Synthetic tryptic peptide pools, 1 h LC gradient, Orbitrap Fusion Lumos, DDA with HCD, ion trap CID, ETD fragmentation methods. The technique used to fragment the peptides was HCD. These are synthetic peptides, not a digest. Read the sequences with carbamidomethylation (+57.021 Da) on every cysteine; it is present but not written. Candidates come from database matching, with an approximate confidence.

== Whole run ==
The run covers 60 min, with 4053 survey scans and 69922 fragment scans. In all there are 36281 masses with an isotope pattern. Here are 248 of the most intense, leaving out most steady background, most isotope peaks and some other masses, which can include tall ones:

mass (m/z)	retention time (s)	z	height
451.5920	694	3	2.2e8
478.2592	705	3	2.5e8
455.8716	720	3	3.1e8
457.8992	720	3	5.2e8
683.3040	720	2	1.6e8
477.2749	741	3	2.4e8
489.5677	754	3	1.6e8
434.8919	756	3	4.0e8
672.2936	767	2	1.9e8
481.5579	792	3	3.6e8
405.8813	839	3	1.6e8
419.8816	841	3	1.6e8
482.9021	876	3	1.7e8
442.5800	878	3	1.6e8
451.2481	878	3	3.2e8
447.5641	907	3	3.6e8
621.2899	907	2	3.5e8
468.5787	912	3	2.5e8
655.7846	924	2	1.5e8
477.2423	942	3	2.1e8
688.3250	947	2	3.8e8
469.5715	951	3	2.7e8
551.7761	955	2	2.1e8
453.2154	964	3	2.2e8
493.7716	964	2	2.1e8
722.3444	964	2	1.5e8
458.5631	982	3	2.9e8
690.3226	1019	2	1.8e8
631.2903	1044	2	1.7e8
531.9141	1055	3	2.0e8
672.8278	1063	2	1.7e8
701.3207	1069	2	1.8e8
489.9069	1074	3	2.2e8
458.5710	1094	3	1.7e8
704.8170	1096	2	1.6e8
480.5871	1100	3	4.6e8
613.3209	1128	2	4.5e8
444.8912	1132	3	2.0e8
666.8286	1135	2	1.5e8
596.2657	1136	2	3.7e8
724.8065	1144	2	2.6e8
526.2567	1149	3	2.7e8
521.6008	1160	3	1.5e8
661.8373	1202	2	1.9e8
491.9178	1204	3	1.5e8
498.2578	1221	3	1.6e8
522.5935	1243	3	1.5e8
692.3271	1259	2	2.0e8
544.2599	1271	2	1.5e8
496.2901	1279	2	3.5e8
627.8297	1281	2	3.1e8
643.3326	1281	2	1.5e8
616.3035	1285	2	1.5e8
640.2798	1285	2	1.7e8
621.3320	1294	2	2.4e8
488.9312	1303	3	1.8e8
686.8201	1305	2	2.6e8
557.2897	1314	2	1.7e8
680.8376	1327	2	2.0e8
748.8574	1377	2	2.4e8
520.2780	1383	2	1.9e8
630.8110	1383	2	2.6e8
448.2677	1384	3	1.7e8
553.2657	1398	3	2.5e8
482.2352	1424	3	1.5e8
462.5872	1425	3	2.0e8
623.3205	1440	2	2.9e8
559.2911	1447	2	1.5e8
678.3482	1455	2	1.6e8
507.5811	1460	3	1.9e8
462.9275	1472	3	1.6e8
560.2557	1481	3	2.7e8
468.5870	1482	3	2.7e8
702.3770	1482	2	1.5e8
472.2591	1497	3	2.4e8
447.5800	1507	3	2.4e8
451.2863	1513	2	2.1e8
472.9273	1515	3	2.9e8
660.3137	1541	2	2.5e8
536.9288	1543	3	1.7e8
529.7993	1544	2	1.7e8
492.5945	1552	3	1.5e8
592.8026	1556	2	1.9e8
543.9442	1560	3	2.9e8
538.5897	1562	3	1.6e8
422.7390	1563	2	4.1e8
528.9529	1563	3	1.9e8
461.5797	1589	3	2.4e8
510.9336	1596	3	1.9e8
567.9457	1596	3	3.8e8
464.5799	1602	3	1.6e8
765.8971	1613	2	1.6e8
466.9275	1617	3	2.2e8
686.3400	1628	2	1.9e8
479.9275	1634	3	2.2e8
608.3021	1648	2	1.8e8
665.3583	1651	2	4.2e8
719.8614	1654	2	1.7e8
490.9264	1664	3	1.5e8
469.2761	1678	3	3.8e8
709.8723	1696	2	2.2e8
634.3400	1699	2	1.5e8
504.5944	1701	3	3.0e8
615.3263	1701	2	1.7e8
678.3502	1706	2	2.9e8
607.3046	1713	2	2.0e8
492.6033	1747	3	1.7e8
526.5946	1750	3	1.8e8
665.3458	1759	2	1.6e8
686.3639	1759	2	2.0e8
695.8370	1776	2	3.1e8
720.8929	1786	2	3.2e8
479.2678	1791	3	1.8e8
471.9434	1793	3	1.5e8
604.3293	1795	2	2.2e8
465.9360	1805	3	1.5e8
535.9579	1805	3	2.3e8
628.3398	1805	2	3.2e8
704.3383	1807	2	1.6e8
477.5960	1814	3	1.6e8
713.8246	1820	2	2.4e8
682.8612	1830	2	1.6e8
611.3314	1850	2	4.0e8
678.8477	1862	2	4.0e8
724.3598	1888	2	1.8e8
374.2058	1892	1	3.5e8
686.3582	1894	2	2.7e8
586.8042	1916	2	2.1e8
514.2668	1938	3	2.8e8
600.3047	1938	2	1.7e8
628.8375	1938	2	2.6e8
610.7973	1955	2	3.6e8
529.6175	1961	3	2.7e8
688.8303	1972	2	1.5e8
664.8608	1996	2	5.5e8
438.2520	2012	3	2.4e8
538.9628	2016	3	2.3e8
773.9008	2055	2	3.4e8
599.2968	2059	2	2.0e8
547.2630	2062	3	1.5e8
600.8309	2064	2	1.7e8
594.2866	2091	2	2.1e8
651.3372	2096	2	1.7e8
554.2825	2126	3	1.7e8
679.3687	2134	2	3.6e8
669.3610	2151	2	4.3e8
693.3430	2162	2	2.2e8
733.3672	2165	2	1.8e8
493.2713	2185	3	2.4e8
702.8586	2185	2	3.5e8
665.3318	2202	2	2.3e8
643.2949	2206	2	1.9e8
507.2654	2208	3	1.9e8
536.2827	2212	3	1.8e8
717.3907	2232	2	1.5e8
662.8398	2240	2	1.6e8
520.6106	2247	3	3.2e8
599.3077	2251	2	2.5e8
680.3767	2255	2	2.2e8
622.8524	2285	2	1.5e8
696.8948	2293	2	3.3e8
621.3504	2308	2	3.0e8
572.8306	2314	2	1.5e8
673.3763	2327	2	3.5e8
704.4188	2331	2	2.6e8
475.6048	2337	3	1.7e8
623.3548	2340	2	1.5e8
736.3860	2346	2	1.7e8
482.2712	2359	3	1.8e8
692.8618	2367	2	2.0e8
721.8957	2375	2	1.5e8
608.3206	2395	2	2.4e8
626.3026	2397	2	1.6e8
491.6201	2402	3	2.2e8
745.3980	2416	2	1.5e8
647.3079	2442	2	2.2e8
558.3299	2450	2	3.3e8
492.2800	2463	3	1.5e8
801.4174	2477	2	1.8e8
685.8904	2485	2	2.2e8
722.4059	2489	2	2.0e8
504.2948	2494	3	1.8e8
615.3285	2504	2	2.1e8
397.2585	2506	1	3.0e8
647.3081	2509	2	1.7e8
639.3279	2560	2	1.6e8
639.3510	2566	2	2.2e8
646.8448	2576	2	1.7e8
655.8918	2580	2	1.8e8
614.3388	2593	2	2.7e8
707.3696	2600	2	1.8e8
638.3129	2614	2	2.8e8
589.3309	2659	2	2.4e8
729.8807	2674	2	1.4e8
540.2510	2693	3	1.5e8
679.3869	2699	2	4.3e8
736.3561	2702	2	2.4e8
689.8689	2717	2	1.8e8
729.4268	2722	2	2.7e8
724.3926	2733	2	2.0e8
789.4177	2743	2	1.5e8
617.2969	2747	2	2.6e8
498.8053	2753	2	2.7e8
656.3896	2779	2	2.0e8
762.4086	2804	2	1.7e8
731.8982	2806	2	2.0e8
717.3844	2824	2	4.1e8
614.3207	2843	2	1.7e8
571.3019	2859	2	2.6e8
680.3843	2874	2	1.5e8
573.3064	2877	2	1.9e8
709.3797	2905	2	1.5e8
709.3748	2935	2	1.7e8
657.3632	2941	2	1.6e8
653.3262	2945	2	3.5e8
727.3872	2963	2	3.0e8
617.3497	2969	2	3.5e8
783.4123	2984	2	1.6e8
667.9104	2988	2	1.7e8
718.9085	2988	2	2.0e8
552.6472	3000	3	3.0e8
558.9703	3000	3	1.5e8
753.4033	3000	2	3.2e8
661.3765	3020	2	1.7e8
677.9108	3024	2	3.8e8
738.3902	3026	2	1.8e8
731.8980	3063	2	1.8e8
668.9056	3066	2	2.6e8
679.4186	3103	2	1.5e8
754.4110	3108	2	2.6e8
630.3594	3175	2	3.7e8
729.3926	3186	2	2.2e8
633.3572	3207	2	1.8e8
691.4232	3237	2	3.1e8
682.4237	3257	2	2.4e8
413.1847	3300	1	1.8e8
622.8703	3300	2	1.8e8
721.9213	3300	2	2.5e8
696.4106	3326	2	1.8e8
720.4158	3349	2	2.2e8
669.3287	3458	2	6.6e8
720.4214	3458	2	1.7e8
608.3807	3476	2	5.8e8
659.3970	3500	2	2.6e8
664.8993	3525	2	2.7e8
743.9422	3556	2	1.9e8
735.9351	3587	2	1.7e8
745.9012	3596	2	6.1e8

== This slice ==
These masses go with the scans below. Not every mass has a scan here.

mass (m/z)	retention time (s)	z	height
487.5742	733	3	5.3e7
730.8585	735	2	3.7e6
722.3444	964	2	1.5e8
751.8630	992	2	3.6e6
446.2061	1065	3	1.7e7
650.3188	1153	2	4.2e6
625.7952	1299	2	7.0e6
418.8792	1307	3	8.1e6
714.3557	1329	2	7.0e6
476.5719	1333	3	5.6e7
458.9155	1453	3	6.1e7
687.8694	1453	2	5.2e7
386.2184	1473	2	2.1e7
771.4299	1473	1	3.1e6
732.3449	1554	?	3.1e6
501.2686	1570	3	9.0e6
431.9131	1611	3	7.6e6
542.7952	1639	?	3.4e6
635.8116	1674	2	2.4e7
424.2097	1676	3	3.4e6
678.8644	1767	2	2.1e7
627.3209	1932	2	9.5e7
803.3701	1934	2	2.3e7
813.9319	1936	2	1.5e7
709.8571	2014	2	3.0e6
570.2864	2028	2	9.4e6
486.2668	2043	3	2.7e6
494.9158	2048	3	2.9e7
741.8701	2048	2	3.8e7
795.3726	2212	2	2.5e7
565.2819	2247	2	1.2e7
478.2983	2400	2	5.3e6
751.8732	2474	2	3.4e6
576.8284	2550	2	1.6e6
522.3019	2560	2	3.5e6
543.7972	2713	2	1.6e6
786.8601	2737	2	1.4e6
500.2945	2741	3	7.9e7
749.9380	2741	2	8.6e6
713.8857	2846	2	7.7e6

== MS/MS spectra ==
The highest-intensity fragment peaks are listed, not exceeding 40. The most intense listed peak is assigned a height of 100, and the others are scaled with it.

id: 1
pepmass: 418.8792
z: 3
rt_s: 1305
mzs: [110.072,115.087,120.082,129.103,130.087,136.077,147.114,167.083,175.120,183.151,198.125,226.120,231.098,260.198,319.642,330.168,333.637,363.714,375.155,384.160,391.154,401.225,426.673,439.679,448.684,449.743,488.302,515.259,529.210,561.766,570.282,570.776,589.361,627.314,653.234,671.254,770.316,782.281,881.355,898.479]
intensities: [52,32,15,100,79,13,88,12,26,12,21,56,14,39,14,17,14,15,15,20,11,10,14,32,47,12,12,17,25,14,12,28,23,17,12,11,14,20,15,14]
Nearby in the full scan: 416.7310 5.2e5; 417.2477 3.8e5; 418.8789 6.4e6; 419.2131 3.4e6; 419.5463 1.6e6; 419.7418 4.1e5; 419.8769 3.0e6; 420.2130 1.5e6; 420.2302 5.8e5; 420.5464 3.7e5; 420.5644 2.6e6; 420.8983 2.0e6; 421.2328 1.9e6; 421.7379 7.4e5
Fragment assignments: {"y1-H2O": 129.103, "y1": 147.114, "y1-NH3": 130.087, "b2": 226.120, "imm. H": 110.072, "b8++": 448.684, "y2": 260.198, "b8-H2O++": 439.679, "y10-NH3++": 570.776, "b5": 529.210, "y5": 589.361, "a2": 198.125, "b7++": 384.160, "y9++": 515.259, "int. TEV": 330.168, "b7-H2O++": 375.155, "y6++": 363.714, "y8": 898.479, "b6++": 333.637, "int. TE": 231.098, "y8++": 449.743, "y4": 488.302, "y10-H2O++": 570.282}
Sequences that fit:
  PQMGDHTEVLK - confident

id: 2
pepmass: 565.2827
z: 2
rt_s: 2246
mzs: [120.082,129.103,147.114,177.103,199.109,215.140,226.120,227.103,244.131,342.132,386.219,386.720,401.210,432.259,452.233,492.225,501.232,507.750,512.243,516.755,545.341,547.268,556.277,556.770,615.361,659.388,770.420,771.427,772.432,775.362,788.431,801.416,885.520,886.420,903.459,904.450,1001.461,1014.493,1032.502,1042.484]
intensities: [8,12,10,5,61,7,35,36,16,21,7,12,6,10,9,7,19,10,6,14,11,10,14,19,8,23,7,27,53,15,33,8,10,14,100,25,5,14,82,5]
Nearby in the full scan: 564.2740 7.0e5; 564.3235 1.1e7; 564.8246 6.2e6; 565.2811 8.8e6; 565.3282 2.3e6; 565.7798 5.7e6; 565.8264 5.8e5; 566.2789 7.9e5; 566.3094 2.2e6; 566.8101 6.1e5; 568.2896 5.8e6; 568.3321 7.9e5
Fragment assignments: {"y7": 903.459, "y8": 1032.502, "a2": 199.109, "b2": 227.103, "y6": 788.431, "y7 13C": 904.450, "y5": 659.388, "b3": 342.132, "p-NH3++": 556.770, "p-H2O++": 556.277, "y8++": 516.755, "y8-H2O": 1014.493, "y1-H2O": 129.103, "y4": 545.341, "y1": 147.114, "y8-H2O++": 507.750, "y3": 432.259, "y7++": 452.233, "y6-H2O": 770.420, "b8++": 492.225}
Sequences that fit:
  PEDENLREK - confident

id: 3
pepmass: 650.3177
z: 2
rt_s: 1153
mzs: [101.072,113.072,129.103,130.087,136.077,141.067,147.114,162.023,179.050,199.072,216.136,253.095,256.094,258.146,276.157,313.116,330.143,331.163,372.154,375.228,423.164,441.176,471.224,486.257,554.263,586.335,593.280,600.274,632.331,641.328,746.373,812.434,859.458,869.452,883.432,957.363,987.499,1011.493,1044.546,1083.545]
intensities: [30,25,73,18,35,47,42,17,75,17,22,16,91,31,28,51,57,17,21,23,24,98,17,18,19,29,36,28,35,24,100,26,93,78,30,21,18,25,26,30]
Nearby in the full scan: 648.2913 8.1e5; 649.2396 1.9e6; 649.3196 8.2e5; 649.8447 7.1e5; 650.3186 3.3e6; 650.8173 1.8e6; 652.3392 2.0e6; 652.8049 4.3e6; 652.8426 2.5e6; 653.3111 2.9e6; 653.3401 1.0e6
Fragment assignments: {"y6": 746.373, "b5": 441.176, "y7": 859.458, "b3": 256.094, "y1-H2O": 129.103, "b4": 313.116, "b2": 141.067, "y1": 147.114, "y5": 632.331, "y2-H2O": 258.146, "imm. Q": 101.072, "y2": 276.157, "y9": 1044.546, "a2": 113.072, "b5-H2O": 423.164, "y3": 375.228, "int. NEQ": 372.154, "b6": 554.263, "y4-NH3": 486.257, "y1-NH3": 130.087, "int. NEQV": 471.224}
Sequences that fit:
  [+26.0157]-GGDGQINEQVEK - probable

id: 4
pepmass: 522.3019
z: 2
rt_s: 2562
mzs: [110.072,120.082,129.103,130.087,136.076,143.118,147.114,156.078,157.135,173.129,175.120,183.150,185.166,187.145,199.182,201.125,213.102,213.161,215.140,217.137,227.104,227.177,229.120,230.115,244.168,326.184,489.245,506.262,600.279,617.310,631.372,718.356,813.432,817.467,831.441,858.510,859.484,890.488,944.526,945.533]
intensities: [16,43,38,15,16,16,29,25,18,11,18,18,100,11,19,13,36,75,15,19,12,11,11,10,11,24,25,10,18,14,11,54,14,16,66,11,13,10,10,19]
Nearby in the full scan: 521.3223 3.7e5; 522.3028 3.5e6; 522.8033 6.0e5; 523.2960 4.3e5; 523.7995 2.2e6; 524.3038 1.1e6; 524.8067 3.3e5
Fragment assignments: {"a2": 185.166, "b2": 213.161, "y7": 831.441, "y6": 718.356, "y2": 213.102, "y1": 156.078, "y4": 489.245, "y3": 326.184, "int. LL-CO": 199.182, "y5-NH3": 600.279, "imm. Y": 136.076, "imm. H": 110.072, "int. LT": 215.140, "y7-H2O": 813.432, "y5": 617.310, "int. LT-CO": 187.145, "int. LL": 227.177, "y8": 944.526, "int. LTQY": 506.262, "int. TQ": 230.115}
Sequences that fit:
  VLLTQYLGH - confident

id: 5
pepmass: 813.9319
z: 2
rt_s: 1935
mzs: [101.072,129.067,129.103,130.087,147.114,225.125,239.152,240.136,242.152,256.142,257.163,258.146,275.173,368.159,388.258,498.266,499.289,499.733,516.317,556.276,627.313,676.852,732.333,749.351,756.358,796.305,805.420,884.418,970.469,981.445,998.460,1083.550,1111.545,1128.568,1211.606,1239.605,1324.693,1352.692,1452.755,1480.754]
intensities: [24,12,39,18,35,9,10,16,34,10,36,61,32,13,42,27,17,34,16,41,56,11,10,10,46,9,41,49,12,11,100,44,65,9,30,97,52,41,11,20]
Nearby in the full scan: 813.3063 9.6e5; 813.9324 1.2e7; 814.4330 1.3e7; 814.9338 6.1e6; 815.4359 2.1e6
Fragment assignments: {"b8": 998.460, "b10": 1239.605, "b9": 1111.545, "y2-NH3": 258.146, "b5": 627.313, "a11": 1324.693, "b7": 884.418, "b6": 756.358, "a9": 1083.550, "y3": 388.258, "b9++": 556.276, "p-NH3++": 805.420, "b11": 1352.692, "y1-H2O": 129.103, "y2-H2O": 257.163, "y1": 147.114, "int. LQ": 242.152, "b8++": 499.733, "y2": 275.173, "a10": 1211.606, "b4": 498.266, "imm. Q": 101.072, "b12": 1480.754, "y1-NH3": 130.087, "y4-NH3": 499.289, "y4": 516.317, "b3-NH3": 368.159, "a8": 970.469, "b11++": 676.852, "a12": 1452.755, "b2": 256.142}
Sequences that fit:
  [+42.0106]-GRELEEQNLQLQK - unlikely

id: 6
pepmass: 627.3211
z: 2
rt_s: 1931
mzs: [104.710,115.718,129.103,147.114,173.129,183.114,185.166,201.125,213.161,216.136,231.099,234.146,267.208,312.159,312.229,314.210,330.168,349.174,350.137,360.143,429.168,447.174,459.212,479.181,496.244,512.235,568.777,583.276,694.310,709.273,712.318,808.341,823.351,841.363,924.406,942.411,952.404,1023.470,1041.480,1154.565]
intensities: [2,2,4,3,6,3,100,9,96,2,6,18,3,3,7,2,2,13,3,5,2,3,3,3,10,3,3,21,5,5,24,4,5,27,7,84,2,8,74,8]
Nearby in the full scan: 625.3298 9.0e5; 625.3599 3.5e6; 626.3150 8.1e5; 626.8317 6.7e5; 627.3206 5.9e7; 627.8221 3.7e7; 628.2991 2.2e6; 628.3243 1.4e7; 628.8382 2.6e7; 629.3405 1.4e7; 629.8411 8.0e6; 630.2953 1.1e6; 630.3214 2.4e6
Fragment assignments: {"a2": 185.166, "b2": 213.161, "y8": 942.411, "y9": 1041.480, "y7": 841.363, "y6": 712.318, "y5": 583.276, "y2": 234.146, "y3": 349.174, "y4": 496.244, "int. VT": 201.125, "y10": 1154.565, "y9-H2O": 1023.470, "b3": 312.229, "y8-H2O": 924.406, "int. VT-CO": 173.129, "int. TE": 231.099, "y7-H2O": 823.351, "y6-H2O": 694.310, "int. TEE": 360.143, "y1-H2O": 129.103, "int. VTE-H2O": 312.159, "y9-H2O++": 512.235, "int. TEES": 447.174, "int. SFD": 350.137, "y1": 147.114, "int. ESFD": 479.181, "y10-H2O++": 568.777, "int. VT-H2O": 183.114, "int. VTEE": 459.212, "int. VTE": 330.168, "y2-H2O": 216.136, "int. LVT": 314.210}
Sequences that fit:
  VLVTEESFDSK - confident

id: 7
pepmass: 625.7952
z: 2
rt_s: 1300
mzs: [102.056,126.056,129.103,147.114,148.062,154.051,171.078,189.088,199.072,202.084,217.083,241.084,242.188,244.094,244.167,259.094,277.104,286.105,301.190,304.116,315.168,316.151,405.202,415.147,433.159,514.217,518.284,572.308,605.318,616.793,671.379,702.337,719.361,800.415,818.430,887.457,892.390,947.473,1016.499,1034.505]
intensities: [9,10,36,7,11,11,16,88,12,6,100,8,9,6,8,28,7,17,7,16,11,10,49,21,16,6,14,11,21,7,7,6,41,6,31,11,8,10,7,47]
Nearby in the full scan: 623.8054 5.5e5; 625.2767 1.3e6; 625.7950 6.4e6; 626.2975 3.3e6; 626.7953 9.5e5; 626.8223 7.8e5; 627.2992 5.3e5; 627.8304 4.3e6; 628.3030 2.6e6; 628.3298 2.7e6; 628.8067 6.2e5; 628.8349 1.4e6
Fragment assignments: {"b2": 217.083, "a2": 189.088, "y3": 405.202, "y9": 1034.505, "y6": 719.361, "y7": 818.430, "y2-H2O": 259.094, "b4-H2O": 415.147, "y5": 605.318, "b3-H2O": 286.105, "b4": 433.159, "b3": 304.116, "y4": 518.284, "b2-H2O": 199.072, "y1": 148.062, "int. NSL": 315.168, "y8": 947.473, "int. SEV": 316.151, "int. LK": 242.188, "imm. E": 102.056, "p-H2O++": 616.793, "y2": 277.104, "y9-H2O": 1016.499, "b5-H2O": 514.217, "y7-H2O": 800.415, "y6-NH3": 702.337, "int. NS": 202.084}
Sequences that fit:
  SESEVNSLKEE - confident

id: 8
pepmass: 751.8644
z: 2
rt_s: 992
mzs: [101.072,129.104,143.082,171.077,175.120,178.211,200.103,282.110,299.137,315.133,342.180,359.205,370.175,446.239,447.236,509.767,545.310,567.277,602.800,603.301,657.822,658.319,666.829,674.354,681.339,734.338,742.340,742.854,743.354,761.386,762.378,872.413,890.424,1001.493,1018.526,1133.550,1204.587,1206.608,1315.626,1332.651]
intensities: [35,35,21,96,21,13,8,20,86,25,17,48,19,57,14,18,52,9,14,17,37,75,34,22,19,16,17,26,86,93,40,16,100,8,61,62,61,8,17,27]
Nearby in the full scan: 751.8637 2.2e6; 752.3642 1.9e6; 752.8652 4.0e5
Fragment assignments: {"y8": 890.424, "b1": 171.077, "y7": 761.386, "b2": 299.137, "p-NH3++": 743.354, "y12-NH3++": 658.319, "y10": 1133.550, "y11": 1204.587, "y9": 1018.526, "y4": 446.239, "y5": 545.310, "y3": 359.205, "y7 13C": 762.378, "y12-H2O++": 657.822, "imm. Q": 101.072, "y12++": 666.829, "y12": 1332.651, "p-H2O++": 742.854, "int. QAD": 315.133, "y6": 674.354, "a1": 143.082, "y1": 175.120, "b2-NH3": 282.110, "b3": 370.175, "y9++": 509.767, "a3": 342.180, "y11++ 13C": 603.301, "b6": 742.340, "y12-NH3": 1315.626, "y8-H2O": 872.413, "y11++": 602.800, "y4 13C": 447.236, "y10++": 567.277, "y9-NH3": 1001.493, "int. QA": 200.103}
Sequences that fit:
  [+42.0106]-QQADKESEVSPSR - probable

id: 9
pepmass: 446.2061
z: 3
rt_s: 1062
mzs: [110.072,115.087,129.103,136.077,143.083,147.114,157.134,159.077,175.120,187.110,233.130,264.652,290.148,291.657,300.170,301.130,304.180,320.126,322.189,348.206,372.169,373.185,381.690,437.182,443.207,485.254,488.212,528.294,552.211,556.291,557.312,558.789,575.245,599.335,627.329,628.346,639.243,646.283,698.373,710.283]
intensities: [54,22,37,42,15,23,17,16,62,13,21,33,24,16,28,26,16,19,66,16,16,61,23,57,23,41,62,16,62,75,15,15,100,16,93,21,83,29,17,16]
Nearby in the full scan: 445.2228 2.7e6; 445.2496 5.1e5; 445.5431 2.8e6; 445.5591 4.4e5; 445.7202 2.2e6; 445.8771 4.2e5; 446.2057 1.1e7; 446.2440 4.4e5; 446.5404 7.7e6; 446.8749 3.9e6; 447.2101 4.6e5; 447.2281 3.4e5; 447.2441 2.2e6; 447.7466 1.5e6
Fragment assignments: {"y5-CH4SO": 575.245, "b6": 627.329, "y5": 639.243, "b5": 556.291, "b3": 322.189, "y4": 552.211, "y1": 175.120, "y4-CH4SO": 488.212, "y3-CH4SO": 373.185, "y3": 437.182, "imm. H": 110.072, "imm. Y": 136.077, "b4": 485.254, "y6-CH4SO": 646.283, "int. HY": 301.130, "y2": 290.148, "int. HYAA": 443.207, "int. AA-CO": 115.087, "y5++": 320.126, "a2": 157.134, "b7": 698.373, "int. HYA": 372.169, "y6": 710.283, "int. AS": 159.077, "a5": 528.294, "a6": 599.335, "b3-H2O": 304.180, "int. AA": 143.083}
Sequences that fit:
  ALHYAAASDM[+15.9949]DR - confident

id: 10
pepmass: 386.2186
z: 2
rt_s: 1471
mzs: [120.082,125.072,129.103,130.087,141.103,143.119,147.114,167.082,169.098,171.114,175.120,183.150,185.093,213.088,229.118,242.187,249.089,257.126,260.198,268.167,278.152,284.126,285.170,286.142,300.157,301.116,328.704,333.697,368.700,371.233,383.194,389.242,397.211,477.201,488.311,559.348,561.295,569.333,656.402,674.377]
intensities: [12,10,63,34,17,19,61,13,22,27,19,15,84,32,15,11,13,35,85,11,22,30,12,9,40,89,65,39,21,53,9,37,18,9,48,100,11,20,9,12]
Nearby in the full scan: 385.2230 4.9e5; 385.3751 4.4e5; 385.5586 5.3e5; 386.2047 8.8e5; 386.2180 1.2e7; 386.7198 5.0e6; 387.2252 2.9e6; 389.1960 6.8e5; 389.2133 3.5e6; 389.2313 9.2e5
Fragment assignments: {"y5": 559.348, "y2": 260.198, "a2": 185.093, "y6++": 328.704, "y1-H2O": 129.103, "y1": 147.114, "y3-H2O": 371.233, "y4": 488.311, "int. AVE": 300.157, "y3": 389.242, "y1-NH3": 130.087, "b2": 213.088, "b3": 284.126, "int. AV": 171.114, "int. PA": 169.098, "int. AV-CO": 143.119, "int. PAVE": 397.211, "int. PA-CO": 141.103, "int. VE": 229.118, "int. PAV": 268.167, "y2-H2O": 242.187, "y6": 656.402, "b4": 383.194}
Sequences that fit:
  DPAVELK - confident

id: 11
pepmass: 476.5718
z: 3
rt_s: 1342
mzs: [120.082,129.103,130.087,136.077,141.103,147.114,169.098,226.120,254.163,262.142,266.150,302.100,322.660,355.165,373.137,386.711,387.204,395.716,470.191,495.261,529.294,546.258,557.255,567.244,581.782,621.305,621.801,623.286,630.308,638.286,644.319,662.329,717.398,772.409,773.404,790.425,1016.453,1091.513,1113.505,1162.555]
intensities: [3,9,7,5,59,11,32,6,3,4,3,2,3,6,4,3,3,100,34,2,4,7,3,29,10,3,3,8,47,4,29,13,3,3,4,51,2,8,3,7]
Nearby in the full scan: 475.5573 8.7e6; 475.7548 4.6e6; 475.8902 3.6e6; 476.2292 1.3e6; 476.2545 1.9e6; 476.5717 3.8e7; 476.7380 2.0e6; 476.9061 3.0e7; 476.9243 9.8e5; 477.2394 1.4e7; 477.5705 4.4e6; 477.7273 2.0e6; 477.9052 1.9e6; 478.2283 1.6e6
Fragment assignments: {"y6++": 395.716, "a2": 141.103, "y6": 790.425, "y11++": 630.308, "int. PAGED": 470.191, "b2": 169.098, "int. PRQFD": 644.319, "int. PPAGED": 567.244, "y1": 147.114, "y10++": 581.782, "y1-H2O": 129.103, "y9": 1091.513, "y9++": 546.258, "y10": 1162.555, "y1-NH3": 130.087, "int. PAG": 226.120, "int. PAGE": 355.165, "int. AGED": 373.137, "b7": 638.286, "y2": 262.142, "y6-NH3": 773.404, "int. PRQF": 529.294, "y11-NH3++": 621.801, "y6-NH3++": 387.204, "y6-H2O++": 386.711, "b3": 266.150, "y6-H2O": 772.409, "int. PR": 254.163, "y11-H2O++": 621.305, "imm. F": 120.082, "int. GED": 302.100}
Sequences that fit:
  APPAGEDPRQFDK - confident

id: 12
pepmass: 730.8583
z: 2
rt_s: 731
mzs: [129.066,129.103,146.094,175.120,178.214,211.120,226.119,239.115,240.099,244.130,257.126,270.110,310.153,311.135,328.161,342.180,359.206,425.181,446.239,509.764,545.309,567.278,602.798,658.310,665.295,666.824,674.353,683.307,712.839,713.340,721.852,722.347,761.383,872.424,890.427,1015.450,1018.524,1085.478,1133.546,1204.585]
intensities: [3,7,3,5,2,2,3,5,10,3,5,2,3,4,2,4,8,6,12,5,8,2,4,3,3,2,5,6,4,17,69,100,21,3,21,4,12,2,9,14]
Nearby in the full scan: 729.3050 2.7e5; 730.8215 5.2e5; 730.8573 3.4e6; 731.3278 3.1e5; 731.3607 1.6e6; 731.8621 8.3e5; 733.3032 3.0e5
Compared with scan 8, this peptide measures about 42.01 Da lighter. Shared peaks include scan 8's y8, y9, y9++, y10, y10++, y11, y11++ and y12++. Moved by the same mass: that scan's b2 to 257.126, b3 to 328.161.
Fragment assignments: {"p-NH3++": 722.347, "p-H2O++": 721.852, "y8": 890.427, "y7": 761.383, "y11": 1204.585, "y4": 446.239, "y9": 1018.524, "b2-NH3": 240.099, "y10": 1133.546, "y3": 359.206, "y5": 545.309, "b4-H2O": 425.181, "b6-NH3": 683.307, "b2": 257.126, "y9++": 509.764, "b2-H2O": 239.115, "y6": 674.353, "y1": 175.120, "y3-NH3": 342.180, "y11++": 602.798, "b3-NH3": 311.135, "y8-H2O": 872.424, "y12-NH3++": 658.310, "int. DK": 244.130, "b3-H2O": 310.153, "y12++": 666.824, "y10++": 567.278, "b3": 328.161, "b10-NH3": 1085.478}
Sequences that fit:
  QQADKESEVSPSR - confident

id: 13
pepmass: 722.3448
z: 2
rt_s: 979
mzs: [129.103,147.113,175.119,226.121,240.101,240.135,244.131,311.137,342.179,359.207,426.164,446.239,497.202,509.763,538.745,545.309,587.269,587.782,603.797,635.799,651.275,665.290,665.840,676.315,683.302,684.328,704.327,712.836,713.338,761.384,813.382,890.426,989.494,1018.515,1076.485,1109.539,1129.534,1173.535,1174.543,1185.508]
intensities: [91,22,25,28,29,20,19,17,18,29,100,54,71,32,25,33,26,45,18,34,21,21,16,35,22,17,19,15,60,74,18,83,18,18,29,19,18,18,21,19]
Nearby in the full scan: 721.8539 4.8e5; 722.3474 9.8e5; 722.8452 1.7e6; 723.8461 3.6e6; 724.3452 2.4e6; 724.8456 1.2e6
Against scan 12, this peptide measures about 17.03 Da lighter. Recurring here: scan 12's y1, y3, y4, y5, y7, y8, y9 and y9++. Moved by the same mass: that scan's b2 to 240.101, b3 to 311.137.
Fragment assignments: {"b4": 426.164, "y8": 890.426, "y7": 761.384, "p-H2O++": 713.338, "y4": 446.239, "y5": 545.309, "y9++": 509.763, "y3": 359.207, "b2": 240.101, "y1": 175.119, "b6": 683.302, "b6-H2O": 665.290, "int. DK": 244.131, "y9": 1018.515, "y3-NH3": 342.179, "b3": 311.137}
Sequences that fit:
  [-17.0265]-QQADKESEVSPSR - confident

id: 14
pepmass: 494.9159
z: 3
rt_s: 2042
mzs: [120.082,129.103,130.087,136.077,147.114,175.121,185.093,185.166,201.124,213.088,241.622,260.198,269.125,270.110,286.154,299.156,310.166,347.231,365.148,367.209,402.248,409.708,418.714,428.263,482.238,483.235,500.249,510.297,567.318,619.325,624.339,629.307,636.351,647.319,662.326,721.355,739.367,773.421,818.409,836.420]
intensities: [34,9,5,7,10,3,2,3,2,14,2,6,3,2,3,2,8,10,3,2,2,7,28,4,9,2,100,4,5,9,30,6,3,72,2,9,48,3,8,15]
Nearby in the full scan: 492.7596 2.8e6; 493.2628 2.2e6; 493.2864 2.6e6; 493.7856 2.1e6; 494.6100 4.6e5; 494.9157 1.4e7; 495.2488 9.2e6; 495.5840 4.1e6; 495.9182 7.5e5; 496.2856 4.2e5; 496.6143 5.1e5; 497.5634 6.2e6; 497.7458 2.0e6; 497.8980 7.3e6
Fragment assignments: {"b4": 500.249, "b5": 647.319, "y7": 739.367, "imm. F": 120.082, "y6": 624.339, "y8++": 418.714, "y8": 836.420, "int. PD": 213.088, "y1": 147.114, "y3": 347.231, "y1-H2O": 129.103, "b4-H2O": 482.238, "y7-H2O": 721.355, "a5": 619.325, "y8-H2O": 818.409, "y8-H2O++": 409.708, "imm. Y": 136.077, "b5-H2O": 629.307, "y2": 260.198, "y5": 567.318, "y1-NH3": 130.087, "y4": 510.297, "b2-NH3": 269.125, "int. GGYS": 365.148, "b2": 286.154, "b3-H2O": 367.209, "int. PD-CO": 185.093, "int. PDG": 270.110, "int. SL": 201.124, "b4-H2O++": 241.622, "b4-H2O 13C": 483.235}
Sequences that fit:
  ERVDFPDGGYSLK - confident

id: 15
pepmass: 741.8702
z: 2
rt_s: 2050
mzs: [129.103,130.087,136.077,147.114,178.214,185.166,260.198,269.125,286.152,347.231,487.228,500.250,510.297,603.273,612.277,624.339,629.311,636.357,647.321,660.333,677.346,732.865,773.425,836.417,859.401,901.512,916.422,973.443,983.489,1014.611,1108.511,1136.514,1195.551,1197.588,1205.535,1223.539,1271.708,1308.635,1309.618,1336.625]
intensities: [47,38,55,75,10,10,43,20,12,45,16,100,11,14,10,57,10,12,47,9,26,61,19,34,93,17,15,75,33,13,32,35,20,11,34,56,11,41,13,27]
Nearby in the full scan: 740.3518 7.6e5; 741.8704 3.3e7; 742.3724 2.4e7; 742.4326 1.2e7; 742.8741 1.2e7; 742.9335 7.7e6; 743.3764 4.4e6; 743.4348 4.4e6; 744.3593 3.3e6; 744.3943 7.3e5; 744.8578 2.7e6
Same neutral mass as scan 14, in a different charge state and at about the same time. Shared peaks include that scan's b4, b5, y1, y2, y3, y4, y6 and y8.
Fragment assignments: {"b4": 500.250, "b7": 859.401, "y1": 147.114, "b9": 973.443, "p-H2O++": 732.865, "y6": 624.339, "b11": 1223.539, "imm. Y": 136.077, "b5": 647.321, "y1-H2O": 129.103, "y3": 347.231, "y2": 260.198, "a12": 1308.635, "y1-NH3": 130.087, "b10": 1136.514, "b11-H2O": 1205.535, "y8": 836.417, "y9": 983.489, "a10": 1108.511, "b12": 1336.625, "y12++": 677.346, "b2-NH3": 269.125, "a11": 1195.551, "b9++": 487.228, "b8": 916.422, "b11-H2O++": 603.273, "a12 13C": 1309.618, "b2": 286.152, "y4": 510.297, "y11": 1197.588, "b11++": 612.277, "b5-H2O": 629.311}
Sequences that fit:
  ERVDFPDGGYSLK - confident

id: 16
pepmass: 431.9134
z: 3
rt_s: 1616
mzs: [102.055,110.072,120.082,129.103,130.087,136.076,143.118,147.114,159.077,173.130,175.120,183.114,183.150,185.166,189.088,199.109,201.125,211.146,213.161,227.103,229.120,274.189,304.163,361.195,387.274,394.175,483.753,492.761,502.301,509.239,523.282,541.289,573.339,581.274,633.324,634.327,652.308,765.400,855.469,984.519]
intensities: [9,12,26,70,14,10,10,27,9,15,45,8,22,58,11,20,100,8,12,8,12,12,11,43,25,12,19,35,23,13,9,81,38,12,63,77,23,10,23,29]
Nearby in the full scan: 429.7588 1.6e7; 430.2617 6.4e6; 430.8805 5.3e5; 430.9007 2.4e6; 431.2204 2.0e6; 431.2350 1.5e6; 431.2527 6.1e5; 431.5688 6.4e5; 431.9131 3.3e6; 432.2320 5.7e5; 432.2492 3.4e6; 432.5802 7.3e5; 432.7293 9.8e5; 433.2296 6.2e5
Fragment assignments: no assignments
Sequences that fit: unassigned

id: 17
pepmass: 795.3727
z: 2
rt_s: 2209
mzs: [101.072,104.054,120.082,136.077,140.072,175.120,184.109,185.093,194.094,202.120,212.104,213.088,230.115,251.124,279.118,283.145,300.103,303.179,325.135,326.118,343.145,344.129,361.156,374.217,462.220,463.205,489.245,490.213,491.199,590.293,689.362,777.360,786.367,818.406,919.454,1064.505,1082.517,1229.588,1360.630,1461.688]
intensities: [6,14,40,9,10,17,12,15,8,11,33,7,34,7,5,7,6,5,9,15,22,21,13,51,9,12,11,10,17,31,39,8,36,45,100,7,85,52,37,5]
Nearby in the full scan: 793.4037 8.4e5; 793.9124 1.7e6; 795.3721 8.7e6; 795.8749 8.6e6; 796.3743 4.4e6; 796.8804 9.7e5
Fragment assignments: {"y8": 919.454, "y9": 1082.517, "y10": 1229.588, "y3": 374.217, "y7": 818.406, "imm. F": 120.082, "y6": 689.362, "y11": 1360.630, "p-H2O++": 786.367, "b2": 230.115, "b2-H2O": 212.104, "y5": 590.293, "b3-H2O": 343.145, "b3-NH3": 344.129, "y1": 175.120, "b4-NH3": 491.199, "imm. M": 104.054, "b3": 361.156, "y4": 489.245, "a2": 202.120, "b4-H2O": 490.213, "imm. Y": 136.077, "int. MF-CO": 251.124, "b2-NH3": 213.088, "y9-H2O": 1064.505, "a1": 101.072, "y2": 303.179, "int. MF": 279.118, "y12": 1461.688}
Sequences that fit:
  QTMFYTEVTDAQR - confident

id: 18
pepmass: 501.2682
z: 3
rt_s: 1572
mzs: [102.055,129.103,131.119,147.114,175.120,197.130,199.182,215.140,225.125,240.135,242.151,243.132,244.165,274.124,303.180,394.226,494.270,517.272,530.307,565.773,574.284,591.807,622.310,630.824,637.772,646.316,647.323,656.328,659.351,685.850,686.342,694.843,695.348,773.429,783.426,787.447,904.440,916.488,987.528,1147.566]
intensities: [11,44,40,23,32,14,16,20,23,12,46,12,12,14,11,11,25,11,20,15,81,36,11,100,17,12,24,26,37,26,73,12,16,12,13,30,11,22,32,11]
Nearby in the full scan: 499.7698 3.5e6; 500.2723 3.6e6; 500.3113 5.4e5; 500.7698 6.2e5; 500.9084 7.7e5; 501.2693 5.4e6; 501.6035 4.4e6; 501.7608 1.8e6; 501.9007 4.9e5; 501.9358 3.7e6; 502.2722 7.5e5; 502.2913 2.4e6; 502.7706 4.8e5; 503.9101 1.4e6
Fragment assignments: {"y10++": 630.824, "b2": 242.151, "y5": 659.351, "y8": 987.528, "y1": 175.120, "y6": 787.447, "y8++": 494.270, "b2-NH3": 225.125, "y7": 916.488, "y4": 530.307, "int. LC": 274.124, "y6++": 394.226, "imm. E": 102.055, "y2": 303.180, "y10-NH3++": 622.310}
Sequences that fit:
  QLCLAEKENLQR - probable

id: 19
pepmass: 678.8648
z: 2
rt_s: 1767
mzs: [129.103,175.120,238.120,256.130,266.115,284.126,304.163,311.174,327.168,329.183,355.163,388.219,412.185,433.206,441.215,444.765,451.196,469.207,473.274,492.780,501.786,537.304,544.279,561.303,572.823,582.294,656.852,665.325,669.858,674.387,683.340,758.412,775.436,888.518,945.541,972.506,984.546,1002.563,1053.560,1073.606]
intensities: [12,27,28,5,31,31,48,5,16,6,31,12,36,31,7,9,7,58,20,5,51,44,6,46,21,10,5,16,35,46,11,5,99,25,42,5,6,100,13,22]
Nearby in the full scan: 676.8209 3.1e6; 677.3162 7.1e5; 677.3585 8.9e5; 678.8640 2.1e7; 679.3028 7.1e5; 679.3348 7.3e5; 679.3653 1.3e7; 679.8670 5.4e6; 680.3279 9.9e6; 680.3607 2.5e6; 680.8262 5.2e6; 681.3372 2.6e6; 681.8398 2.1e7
Fragment assignments: {"y9": 1002.563, "y6": 775.436, "b6": 469.207, "y9++": 501.786, "y2": 304.163, "y5": 674.387, "y4": 561.303, "y10++": 537.304, "y8": 945.541, "b5": 412.185, "p-H2O++": 669.858, "b4": 355.163, "b3": 284.126, "y3": 433.206, "b3-H2O": 266.115, "y1": 175.120, "y7": 888.518, "y10": 1073.606, "y11++": 572.823, "y8++": 473.274, "b8-H2O": 665.325, "a4": 327.168, "b11": 1053.560, "y6++": 388.219, "b8": 683.340, "b7": 582.294, "y7++": 444.765, "b6-H2O": 451.196, "a6": 441.215, "int. GGLT": 329.183, "y9-H2O": 984.546, "y4-NH3": 544.279, "y9-H2O++": 492.780, "y6-NH3": 758.412, "a3": 256.130}
Sequences that fit:
  ET[-18.0106]AAGGLTLKEER - possible
  E[-18.0106]TAAGGLTLKEER - possible
The peaks do not settle the modification site.

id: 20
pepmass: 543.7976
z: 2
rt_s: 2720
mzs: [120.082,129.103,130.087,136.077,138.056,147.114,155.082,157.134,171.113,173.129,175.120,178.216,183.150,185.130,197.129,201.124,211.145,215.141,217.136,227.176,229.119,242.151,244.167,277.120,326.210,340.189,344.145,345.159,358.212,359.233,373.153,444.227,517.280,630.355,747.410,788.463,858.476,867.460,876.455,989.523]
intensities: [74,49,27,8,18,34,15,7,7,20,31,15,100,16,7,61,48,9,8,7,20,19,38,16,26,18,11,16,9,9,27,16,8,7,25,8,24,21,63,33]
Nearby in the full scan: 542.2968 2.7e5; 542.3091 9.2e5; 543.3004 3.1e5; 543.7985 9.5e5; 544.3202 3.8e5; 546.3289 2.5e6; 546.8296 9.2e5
Fragment assignments: no assignments
Sequences that fit: no confident match

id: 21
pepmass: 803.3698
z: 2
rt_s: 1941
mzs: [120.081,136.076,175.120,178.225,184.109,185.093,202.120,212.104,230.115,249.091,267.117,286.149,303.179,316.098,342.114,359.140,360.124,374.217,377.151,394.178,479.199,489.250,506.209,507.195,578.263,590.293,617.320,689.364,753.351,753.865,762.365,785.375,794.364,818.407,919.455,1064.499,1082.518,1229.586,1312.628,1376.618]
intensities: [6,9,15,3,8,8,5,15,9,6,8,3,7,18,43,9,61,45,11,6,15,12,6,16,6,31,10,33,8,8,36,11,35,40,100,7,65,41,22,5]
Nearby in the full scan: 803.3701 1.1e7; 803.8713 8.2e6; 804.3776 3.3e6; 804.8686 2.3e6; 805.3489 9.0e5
Relative to scan 17, the neutral mass is about 15.99 Da heavier. Recurring here: that scan's y3, y4, y5, y6, y7, y8, y9 and y10. Shifted by that mass: that scan's b3 to 377.151, y11 to 1376.618.
Fragment assignments: {"y8": 919.455, "y9": 1082.518, "b3-NH3": 360.124, "y3": 374.217, "y10": 1229.586, "y7": 818.407, "p-H2O++": 794.364, "y6": 689.364, "y5": 590.293, "y11-CH4SO": 1312.628, "b4-NH3": 507.195, "y1": 175.120, "b2-H2O": 212.104, "y4": 489.250, "b3": 377.151, "imm. Y": 136.076, "b3-H2O": 359.140, "b2": 230.115, "y2": 303.179, "y9-H2O": 1064.499, "b4-H2O": 506.209, "imm. F": 120.081, "int. TM[+15.9949]": 249.091, "a2": 202.120, "y11": 1376.618, "y2-NH3": 286.149}
Sequences that fit:
  QTM[+15.9949]FYTEVTDAQR - confident

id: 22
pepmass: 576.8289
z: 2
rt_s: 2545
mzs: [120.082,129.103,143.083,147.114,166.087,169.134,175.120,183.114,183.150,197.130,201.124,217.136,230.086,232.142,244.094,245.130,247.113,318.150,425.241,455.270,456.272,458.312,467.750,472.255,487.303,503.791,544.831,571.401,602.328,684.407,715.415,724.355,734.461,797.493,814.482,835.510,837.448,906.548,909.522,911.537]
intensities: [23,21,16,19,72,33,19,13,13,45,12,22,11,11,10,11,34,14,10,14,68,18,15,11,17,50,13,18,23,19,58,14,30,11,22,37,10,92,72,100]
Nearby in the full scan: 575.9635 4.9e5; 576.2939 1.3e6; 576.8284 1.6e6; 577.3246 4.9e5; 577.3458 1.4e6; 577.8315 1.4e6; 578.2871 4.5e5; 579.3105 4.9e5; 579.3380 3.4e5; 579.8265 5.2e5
Fragment assignments: {"y8": 906.548, "y7": 835.510, "b2": 247.113, "y6": 734.461, "y1": 175.120, "y5": 571.401, "y4": 458.312, "b3": 318.150, "p-CH4SO++": 544.831, "b2-CH4SO": 183.114, "y2": 232.142}
Sequences that fit:
  VM[+15.9949]ATYILLGR - confident

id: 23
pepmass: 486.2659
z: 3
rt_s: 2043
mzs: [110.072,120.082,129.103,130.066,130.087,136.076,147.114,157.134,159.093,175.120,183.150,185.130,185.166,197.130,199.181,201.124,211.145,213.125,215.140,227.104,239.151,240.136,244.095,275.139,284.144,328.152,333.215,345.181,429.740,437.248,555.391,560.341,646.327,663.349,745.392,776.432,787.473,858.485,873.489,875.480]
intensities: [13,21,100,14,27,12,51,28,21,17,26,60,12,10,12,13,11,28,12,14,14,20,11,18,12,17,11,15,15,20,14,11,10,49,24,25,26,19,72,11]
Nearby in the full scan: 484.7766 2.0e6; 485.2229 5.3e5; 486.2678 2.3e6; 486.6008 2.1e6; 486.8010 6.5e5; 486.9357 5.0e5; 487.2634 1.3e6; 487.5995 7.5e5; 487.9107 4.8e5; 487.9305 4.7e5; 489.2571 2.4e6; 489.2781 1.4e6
Fragment assignments: {"a2": 129.103, "b8-NH3": 663.349, "imm. F": 120.082, "y1": 175.120}
Sequences that fit:
  GVSGKPGPPGFMGIR - possible
  VPHTFVIHSYTR - unlikely
More than one sequence is compatible with the scan.

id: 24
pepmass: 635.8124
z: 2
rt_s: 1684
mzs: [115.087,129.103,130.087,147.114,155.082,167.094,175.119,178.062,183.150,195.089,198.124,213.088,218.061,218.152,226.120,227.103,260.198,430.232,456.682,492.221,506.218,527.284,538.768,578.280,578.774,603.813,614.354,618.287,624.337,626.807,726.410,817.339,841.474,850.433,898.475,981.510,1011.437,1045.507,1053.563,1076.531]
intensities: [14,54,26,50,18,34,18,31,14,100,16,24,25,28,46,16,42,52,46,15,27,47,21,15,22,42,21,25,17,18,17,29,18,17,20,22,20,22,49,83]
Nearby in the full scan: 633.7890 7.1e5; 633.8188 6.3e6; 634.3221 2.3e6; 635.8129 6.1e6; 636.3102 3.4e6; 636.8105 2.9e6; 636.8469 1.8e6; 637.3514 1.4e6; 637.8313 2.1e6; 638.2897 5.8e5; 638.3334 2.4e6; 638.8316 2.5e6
Against scan 1, this peptide measures about 15.99 Da heavier. The peaks in common include that scan's b2, y1, y2 and y8. Moved by the same mass, divided by the ion's charge: scan 1's b8++ to 456.682.
Fragment assignments: {"y1-H2O": 129.103, "y1": 147.114, "b2": 226.120, "b8++": 456.682, "p-CH4SO++": 603.813, "y2": 260.198, "b9++": 506.218, "y1-NH3": 130.087, "y9": 1045.507, "y10-NH3++": 578.774, "y9-CH4SO": 981.510, "y8": 898.475, "b9": 1011.437, "p-H2O++": 626.807, "a2": 198.124, "y10-H2O++": 578.280}
Sequences that fit:
  PQM[+15.9949]GDHTEVLK - confident

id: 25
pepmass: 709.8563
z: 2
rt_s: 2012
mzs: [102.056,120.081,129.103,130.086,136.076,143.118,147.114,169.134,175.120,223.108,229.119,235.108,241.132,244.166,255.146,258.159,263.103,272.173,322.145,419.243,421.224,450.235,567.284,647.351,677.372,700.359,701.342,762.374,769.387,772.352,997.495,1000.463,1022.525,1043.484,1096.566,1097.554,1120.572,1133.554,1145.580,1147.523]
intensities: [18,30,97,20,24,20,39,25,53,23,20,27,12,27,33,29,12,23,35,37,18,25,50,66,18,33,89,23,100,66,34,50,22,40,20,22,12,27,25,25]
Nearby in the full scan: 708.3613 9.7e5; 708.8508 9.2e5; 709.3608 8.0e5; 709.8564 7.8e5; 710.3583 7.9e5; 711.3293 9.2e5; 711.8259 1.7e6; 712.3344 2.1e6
Fragment assignments: {"p-NH3++": 701.342, "y5": 647.351, "b6": 772.352, "y1": 175.120, "y9++": 567.284, "b8": 1000.463, "y3": 419.243, "y2-NH3": 255.146, "imm. F": 120.081, "a2": 258.159, "y9": 1133.554, "b9": 1147.523, "y2": 272.173, "int. VE": 229.119, "imm. E": 102.056}
Sequences that fit:
  REEIEDVEFPR - confident

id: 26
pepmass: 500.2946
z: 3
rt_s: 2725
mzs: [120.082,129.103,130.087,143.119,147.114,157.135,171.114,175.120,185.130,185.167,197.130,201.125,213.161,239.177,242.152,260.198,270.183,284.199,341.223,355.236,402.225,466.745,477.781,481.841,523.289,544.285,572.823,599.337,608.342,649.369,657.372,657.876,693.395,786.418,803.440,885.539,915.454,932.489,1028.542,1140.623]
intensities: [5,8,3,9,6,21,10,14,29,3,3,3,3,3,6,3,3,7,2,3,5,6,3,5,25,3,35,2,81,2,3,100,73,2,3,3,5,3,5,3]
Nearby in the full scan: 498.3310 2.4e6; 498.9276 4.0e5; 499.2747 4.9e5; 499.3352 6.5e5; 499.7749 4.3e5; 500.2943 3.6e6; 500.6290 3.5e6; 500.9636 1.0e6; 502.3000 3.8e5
Fragment assignments: {"y11++": 657.876, "y10++": 608.342, "y12++": 693.395, "y9++": 572.823, "b2": 185.130, "y8++": 523.289, "a2": 157.135, "y1": 175.120, "int. AV": 171.114, "int. AV-CO": 143.119, "b3": 284.199, "y7++": 466.745, "int. AVA": 242.152, "y6++": 402.225, "y8-NH3": 1028.542, "y7-NH3": 915.454, "int. VAV": 270.183, "y7": 932.489, "int. VL-CO": 185.167, "y4-NH3": 544.285, "y6": 803.440, "b4": 355.236, "y5-NH3": 657.372, "int. VL": 213.161, "y10-H2O++": 599.337, "y11-NH3++": 649.369, "y6-NH3": 786.418, "int. AVAV": 341.223}
Sequences that fit:
  IAVAVLEEITRER - confident

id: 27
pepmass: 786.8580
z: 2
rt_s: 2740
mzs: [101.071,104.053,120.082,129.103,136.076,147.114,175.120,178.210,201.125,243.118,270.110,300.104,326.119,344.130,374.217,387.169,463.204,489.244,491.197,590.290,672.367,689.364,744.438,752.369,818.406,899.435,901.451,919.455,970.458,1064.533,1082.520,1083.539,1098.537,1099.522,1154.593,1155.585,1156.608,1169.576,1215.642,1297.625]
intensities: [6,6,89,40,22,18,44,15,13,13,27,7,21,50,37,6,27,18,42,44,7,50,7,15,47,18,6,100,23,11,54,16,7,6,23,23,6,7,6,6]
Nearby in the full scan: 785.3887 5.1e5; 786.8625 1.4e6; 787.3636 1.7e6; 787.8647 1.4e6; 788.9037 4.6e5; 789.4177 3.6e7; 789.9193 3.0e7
Relative to scan 17, this peptide measures about 17.03 Da lighter. Shared peaks include scan 17's y1, y3, y4, y5, y6, y7, y8 and y9. Moved by the same mass: that scan's b3 to 344.130.
Fragment assignments: {"y8": 919.455, "imm. F": 120.082, "y9": 1082.520, "y6": 689.364, "b3": 344.130, "y7": 818.406, "y1": 175.120, "y5": 590.290, "b4": 491.197, "y3": 374.217, "a4": 463.204, "imm. Y": 136.076, "b3-H2O": 326.119, "y4": 489.244, "y9 13C": 1083.539, "int. VT": 201.125, "y8-H2O": 901.451, "imm. M": 104.053, "imm. Q": 101.071}
Sequences that fit:
  [-17.0265]-QTMFYTEVTDAQR - confident

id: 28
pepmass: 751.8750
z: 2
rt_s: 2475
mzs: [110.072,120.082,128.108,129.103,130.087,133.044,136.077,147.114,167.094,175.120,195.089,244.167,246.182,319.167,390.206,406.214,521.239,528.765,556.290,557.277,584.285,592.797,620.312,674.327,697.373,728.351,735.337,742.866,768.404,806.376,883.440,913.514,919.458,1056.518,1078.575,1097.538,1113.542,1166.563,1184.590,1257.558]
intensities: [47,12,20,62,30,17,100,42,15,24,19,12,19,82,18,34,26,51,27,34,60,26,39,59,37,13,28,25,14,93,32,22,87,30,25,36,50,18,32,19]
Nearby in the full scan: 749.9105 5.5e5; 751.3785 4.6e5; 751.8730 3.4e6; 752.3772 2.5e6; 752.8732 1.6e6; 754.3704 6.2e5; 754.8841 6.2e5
Fragment assignments: {"imm. Y": 136.077, "y7": 806.376, "y8": 919.458, "b2": 319.167, "y1-H2O": 129.103, "b5": 584.285, "y12++": 674.327, "y9++": 528.765, "y10": 1113.542, "imm. H": 110.072, "y1": 147.114, "y5": 620.312, "b6": 697.373, "b10": 1097.538, "y10++": 557.277, "y3": 406.214, "y11": 1184.590, "b8": 883.440, "y9": 1056.518, "y1-NH3": 130.087, "y6": 735.337, "a5": 556.290, "y11++": 592.797, "y4": 521.239, "p-H2O++": 742.866, "a1": 128.108, "int. GH": 195.089, "y2": 246.182, "b11": 1257.558, "b3": 390.206, "y11-H2O": 1166.563, "imm. C(cam)": 133.044, "int. GH-CO": 167.094, "b7": 768.404}
Sequences that fit:
  [+42.0106]-IYAGHLADVDCVK - probable

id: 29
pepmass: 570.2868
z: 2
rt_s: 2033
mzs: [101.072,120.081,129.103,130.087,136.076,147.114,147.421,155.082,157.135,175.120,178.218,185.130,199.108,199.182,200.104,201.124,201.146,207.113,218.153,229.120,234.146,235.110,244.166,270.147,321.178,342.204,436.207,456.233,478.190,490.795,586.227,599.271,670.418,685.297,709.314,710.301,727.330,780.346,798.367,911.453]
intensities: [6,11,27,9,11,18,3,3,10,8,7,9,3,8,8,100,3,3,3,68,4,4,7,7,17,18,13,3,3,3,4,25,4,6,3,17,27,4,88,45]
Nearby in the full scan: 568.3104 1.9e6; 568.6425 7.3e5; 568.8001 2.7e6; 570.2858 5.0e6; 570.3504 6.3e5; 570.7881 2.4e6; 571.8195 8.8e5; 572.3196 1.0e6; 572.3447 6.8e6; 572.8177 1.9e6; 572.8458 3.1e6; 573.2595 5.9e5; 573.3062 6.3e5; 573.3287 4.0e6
Fragment assignments: {"a2": 201.124, "y7": 798.367, "b2": 229.120, "y8": 911.453, "y6": 727.330, "y1-H2O": 129.103, "y5": 599.271, "b3": 342.204, "y1": 147.114, "y3": 321.178, "y6-NH3": 710.301, "y4": 436.207, "imm. Y": 136.076, "int. LA-CO": 157.135, "int. LA": 185.130, "y1-NH3": 130.087, "int. AQ": 200.104, "imm. Q": 101.072, "y2": 234.146, "y6-H2O": 709.314, "y8++": 456.233, "int. AQYD": 478.190}
Sequences that fit:
  DLLAQYDSSK - confident

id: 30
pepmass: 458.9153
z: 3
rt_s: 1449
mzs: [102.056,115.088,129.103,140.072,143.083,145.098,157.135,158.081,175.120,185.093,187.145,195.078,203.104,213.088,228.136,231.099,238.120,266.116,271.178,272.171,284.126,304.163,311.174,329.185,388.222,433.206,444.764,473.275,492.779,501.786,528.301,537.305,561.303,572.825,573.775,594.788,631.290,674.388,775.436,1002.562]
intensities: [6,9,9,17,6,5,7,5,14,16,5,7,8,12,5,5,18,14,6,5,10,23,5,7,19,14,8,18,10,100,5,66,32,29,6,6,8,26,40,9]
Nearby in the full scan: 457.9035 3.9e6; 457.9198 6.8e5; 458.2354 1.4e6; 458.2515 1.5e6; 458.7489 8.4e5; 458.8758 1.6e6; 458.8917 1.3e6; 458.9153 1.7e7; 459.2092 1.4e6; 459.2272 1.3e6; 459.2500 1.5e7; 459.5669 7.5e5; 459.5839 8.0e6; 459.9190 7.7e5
Fragment assignments: {"y9++": 501.786, "y10++": 537.305, "y6": 775.436, "y4": 561.303, "y11++": 572.825, "y5": 674.388, "y2": 304.163, "y6++": 388.222, "y8++": 473.275, "y1": 175.120, "y3": 433.206, "b2-H2O": 213.088, "y9-H2O++": 492.779, "b3-H2O": 284.126, "y9": 1002.562, "int. AA-CO": 115.088, "a2": 203.104, "y7++": 444.764, "y5-NH3++": 329.185, "a1": 102.056, "int. AA": 143.083, "b2": 231.099, "int. GGL": 228.136, "y10-H2O++": 528.301}
Sequences that fit:
  ETAAGGLTLKEER - confident

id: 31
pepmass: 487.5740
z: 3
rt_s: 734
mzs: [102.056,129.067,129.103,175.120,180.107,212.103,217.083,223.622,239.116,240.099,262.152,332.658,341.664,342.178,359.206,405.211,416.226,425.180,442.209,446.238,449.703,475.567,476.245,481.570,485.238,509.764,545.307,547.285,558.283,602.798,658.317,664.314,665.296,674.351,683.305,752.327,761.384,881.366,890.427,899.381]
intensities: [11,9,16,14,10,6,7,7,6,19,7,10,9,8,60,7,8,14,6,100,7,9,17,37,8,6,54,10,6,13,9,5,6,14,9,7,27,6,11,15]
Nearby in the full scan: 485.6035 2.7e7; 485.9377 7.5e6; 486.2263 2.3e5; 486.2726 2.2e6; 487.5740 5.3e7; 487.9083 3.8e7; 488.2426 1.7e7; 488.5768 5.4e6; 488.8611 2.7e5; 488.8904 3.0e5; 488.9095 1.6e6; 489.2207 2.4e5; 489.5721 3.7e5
The same neutral mass as scan 12, at another charge and at about the same time. Recurring here: that scan's y3, y4, y5, y6, y7, y8, y9++ and y11++.
Fragment assignments: {"y4": 446.238, "y3": 359.206, "y5": 545.307, "p-H2O+++": 481.570, "y7": 761.384, "b2-NH3": 240.099, "b8-NH3": 899.381, "y6": 674.351, "y1": 175.120, "b4-H2O": 425.180, "y11++": 602.798, "imm. E": 102.056, "y8": 890.427, "y3++": 180.107, "b6-NH3": 683.305, "y12-NH3++": 658.317, "b6-H2O++": 341.664, "y3-NH3": 342.178, "y2": 262.152, "int. ES": 217.083, "y4++": 223.622, "b8-H2O++": 449.703, "b2-H2O": 239.116, "y9++": 509.764}
Sequences that fit:
  QQADKESEVSPSR - confident
Looks chimeric with: RQLCGGNQAATER [z=3] - y3 405.211, y4 476.245, y5 547.285, b4 558.283

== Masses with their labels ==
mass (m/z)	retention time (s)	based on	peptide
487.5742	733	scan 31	QQADKESEVSPSR
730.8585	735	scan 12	QQADKESEVSPSR
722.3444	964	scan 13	[-17.0265]-QQADKESEVSPSR
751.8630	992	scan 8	[+42.0106]-QQADKESEVSPSR
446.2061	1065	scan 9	ALHYAAASDM[+15.9949]DR
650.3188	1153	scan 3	[+26.0157]-GGDGQINEQVEK
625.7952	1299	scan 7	SESEVNSLKEE
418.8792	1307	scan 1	PQMGDHTEVLK
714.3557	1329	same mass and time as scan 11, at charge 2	APPAGEDPRQFDK
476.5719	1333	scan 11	APPAGEDPRQFDK
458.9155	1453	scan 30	ETAAGGLTLKEER
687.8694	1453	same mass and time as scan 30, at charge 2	ETAAGGLTLKEER
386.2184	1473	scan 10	DPAVELK
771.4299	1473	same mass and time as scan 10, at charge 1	DPAVELK
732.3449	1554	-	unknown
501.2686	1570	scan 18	QLCLAEKENLQR
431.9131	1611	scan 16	unknown
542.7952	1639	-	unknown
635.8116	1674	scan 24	PQM[+15.9949]GDHTEVLK
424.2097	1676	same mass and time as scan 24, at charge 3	PQM[+15.9949]GDHTEVLK
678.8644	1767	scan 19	ET[-18.0106]AAGGLTLKEER (site uncertain)
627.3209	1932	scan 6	VLVTEESFDSK
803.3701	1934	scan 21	QTM[+15.9949]FYTEVTDAQR
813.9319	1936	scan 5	[+42.0106]-GRELEEQNLQLQK (only a guess)
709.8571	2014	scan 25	REEIEDVEFPR
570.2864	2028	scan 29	DLLAQYDSSK
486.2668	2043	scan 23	GVSGKPGPPGFMGIR (uncertain)
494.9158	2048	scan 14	ERVDFPDGGYSLK
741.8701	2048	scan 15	ERVDFPDGGYSLK
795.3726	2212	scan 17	QTMFYTEVTDAQR
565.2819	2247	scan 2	PEDENLREK
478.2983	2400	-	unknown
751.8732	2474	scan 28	[+42.0106]-IYAGHLADVDCVK
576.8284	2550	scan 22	VM[+15.9949]ATYILLGR
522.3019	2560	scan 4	VLLTQYLGH
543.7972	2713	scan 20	unknown
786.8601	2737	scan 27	[-17.0265]-QTMFYTEVTDAQR
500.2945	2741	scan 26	IAVAVLEEITRER
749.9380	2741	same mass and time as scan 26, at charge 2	IAVAVLEEITRER
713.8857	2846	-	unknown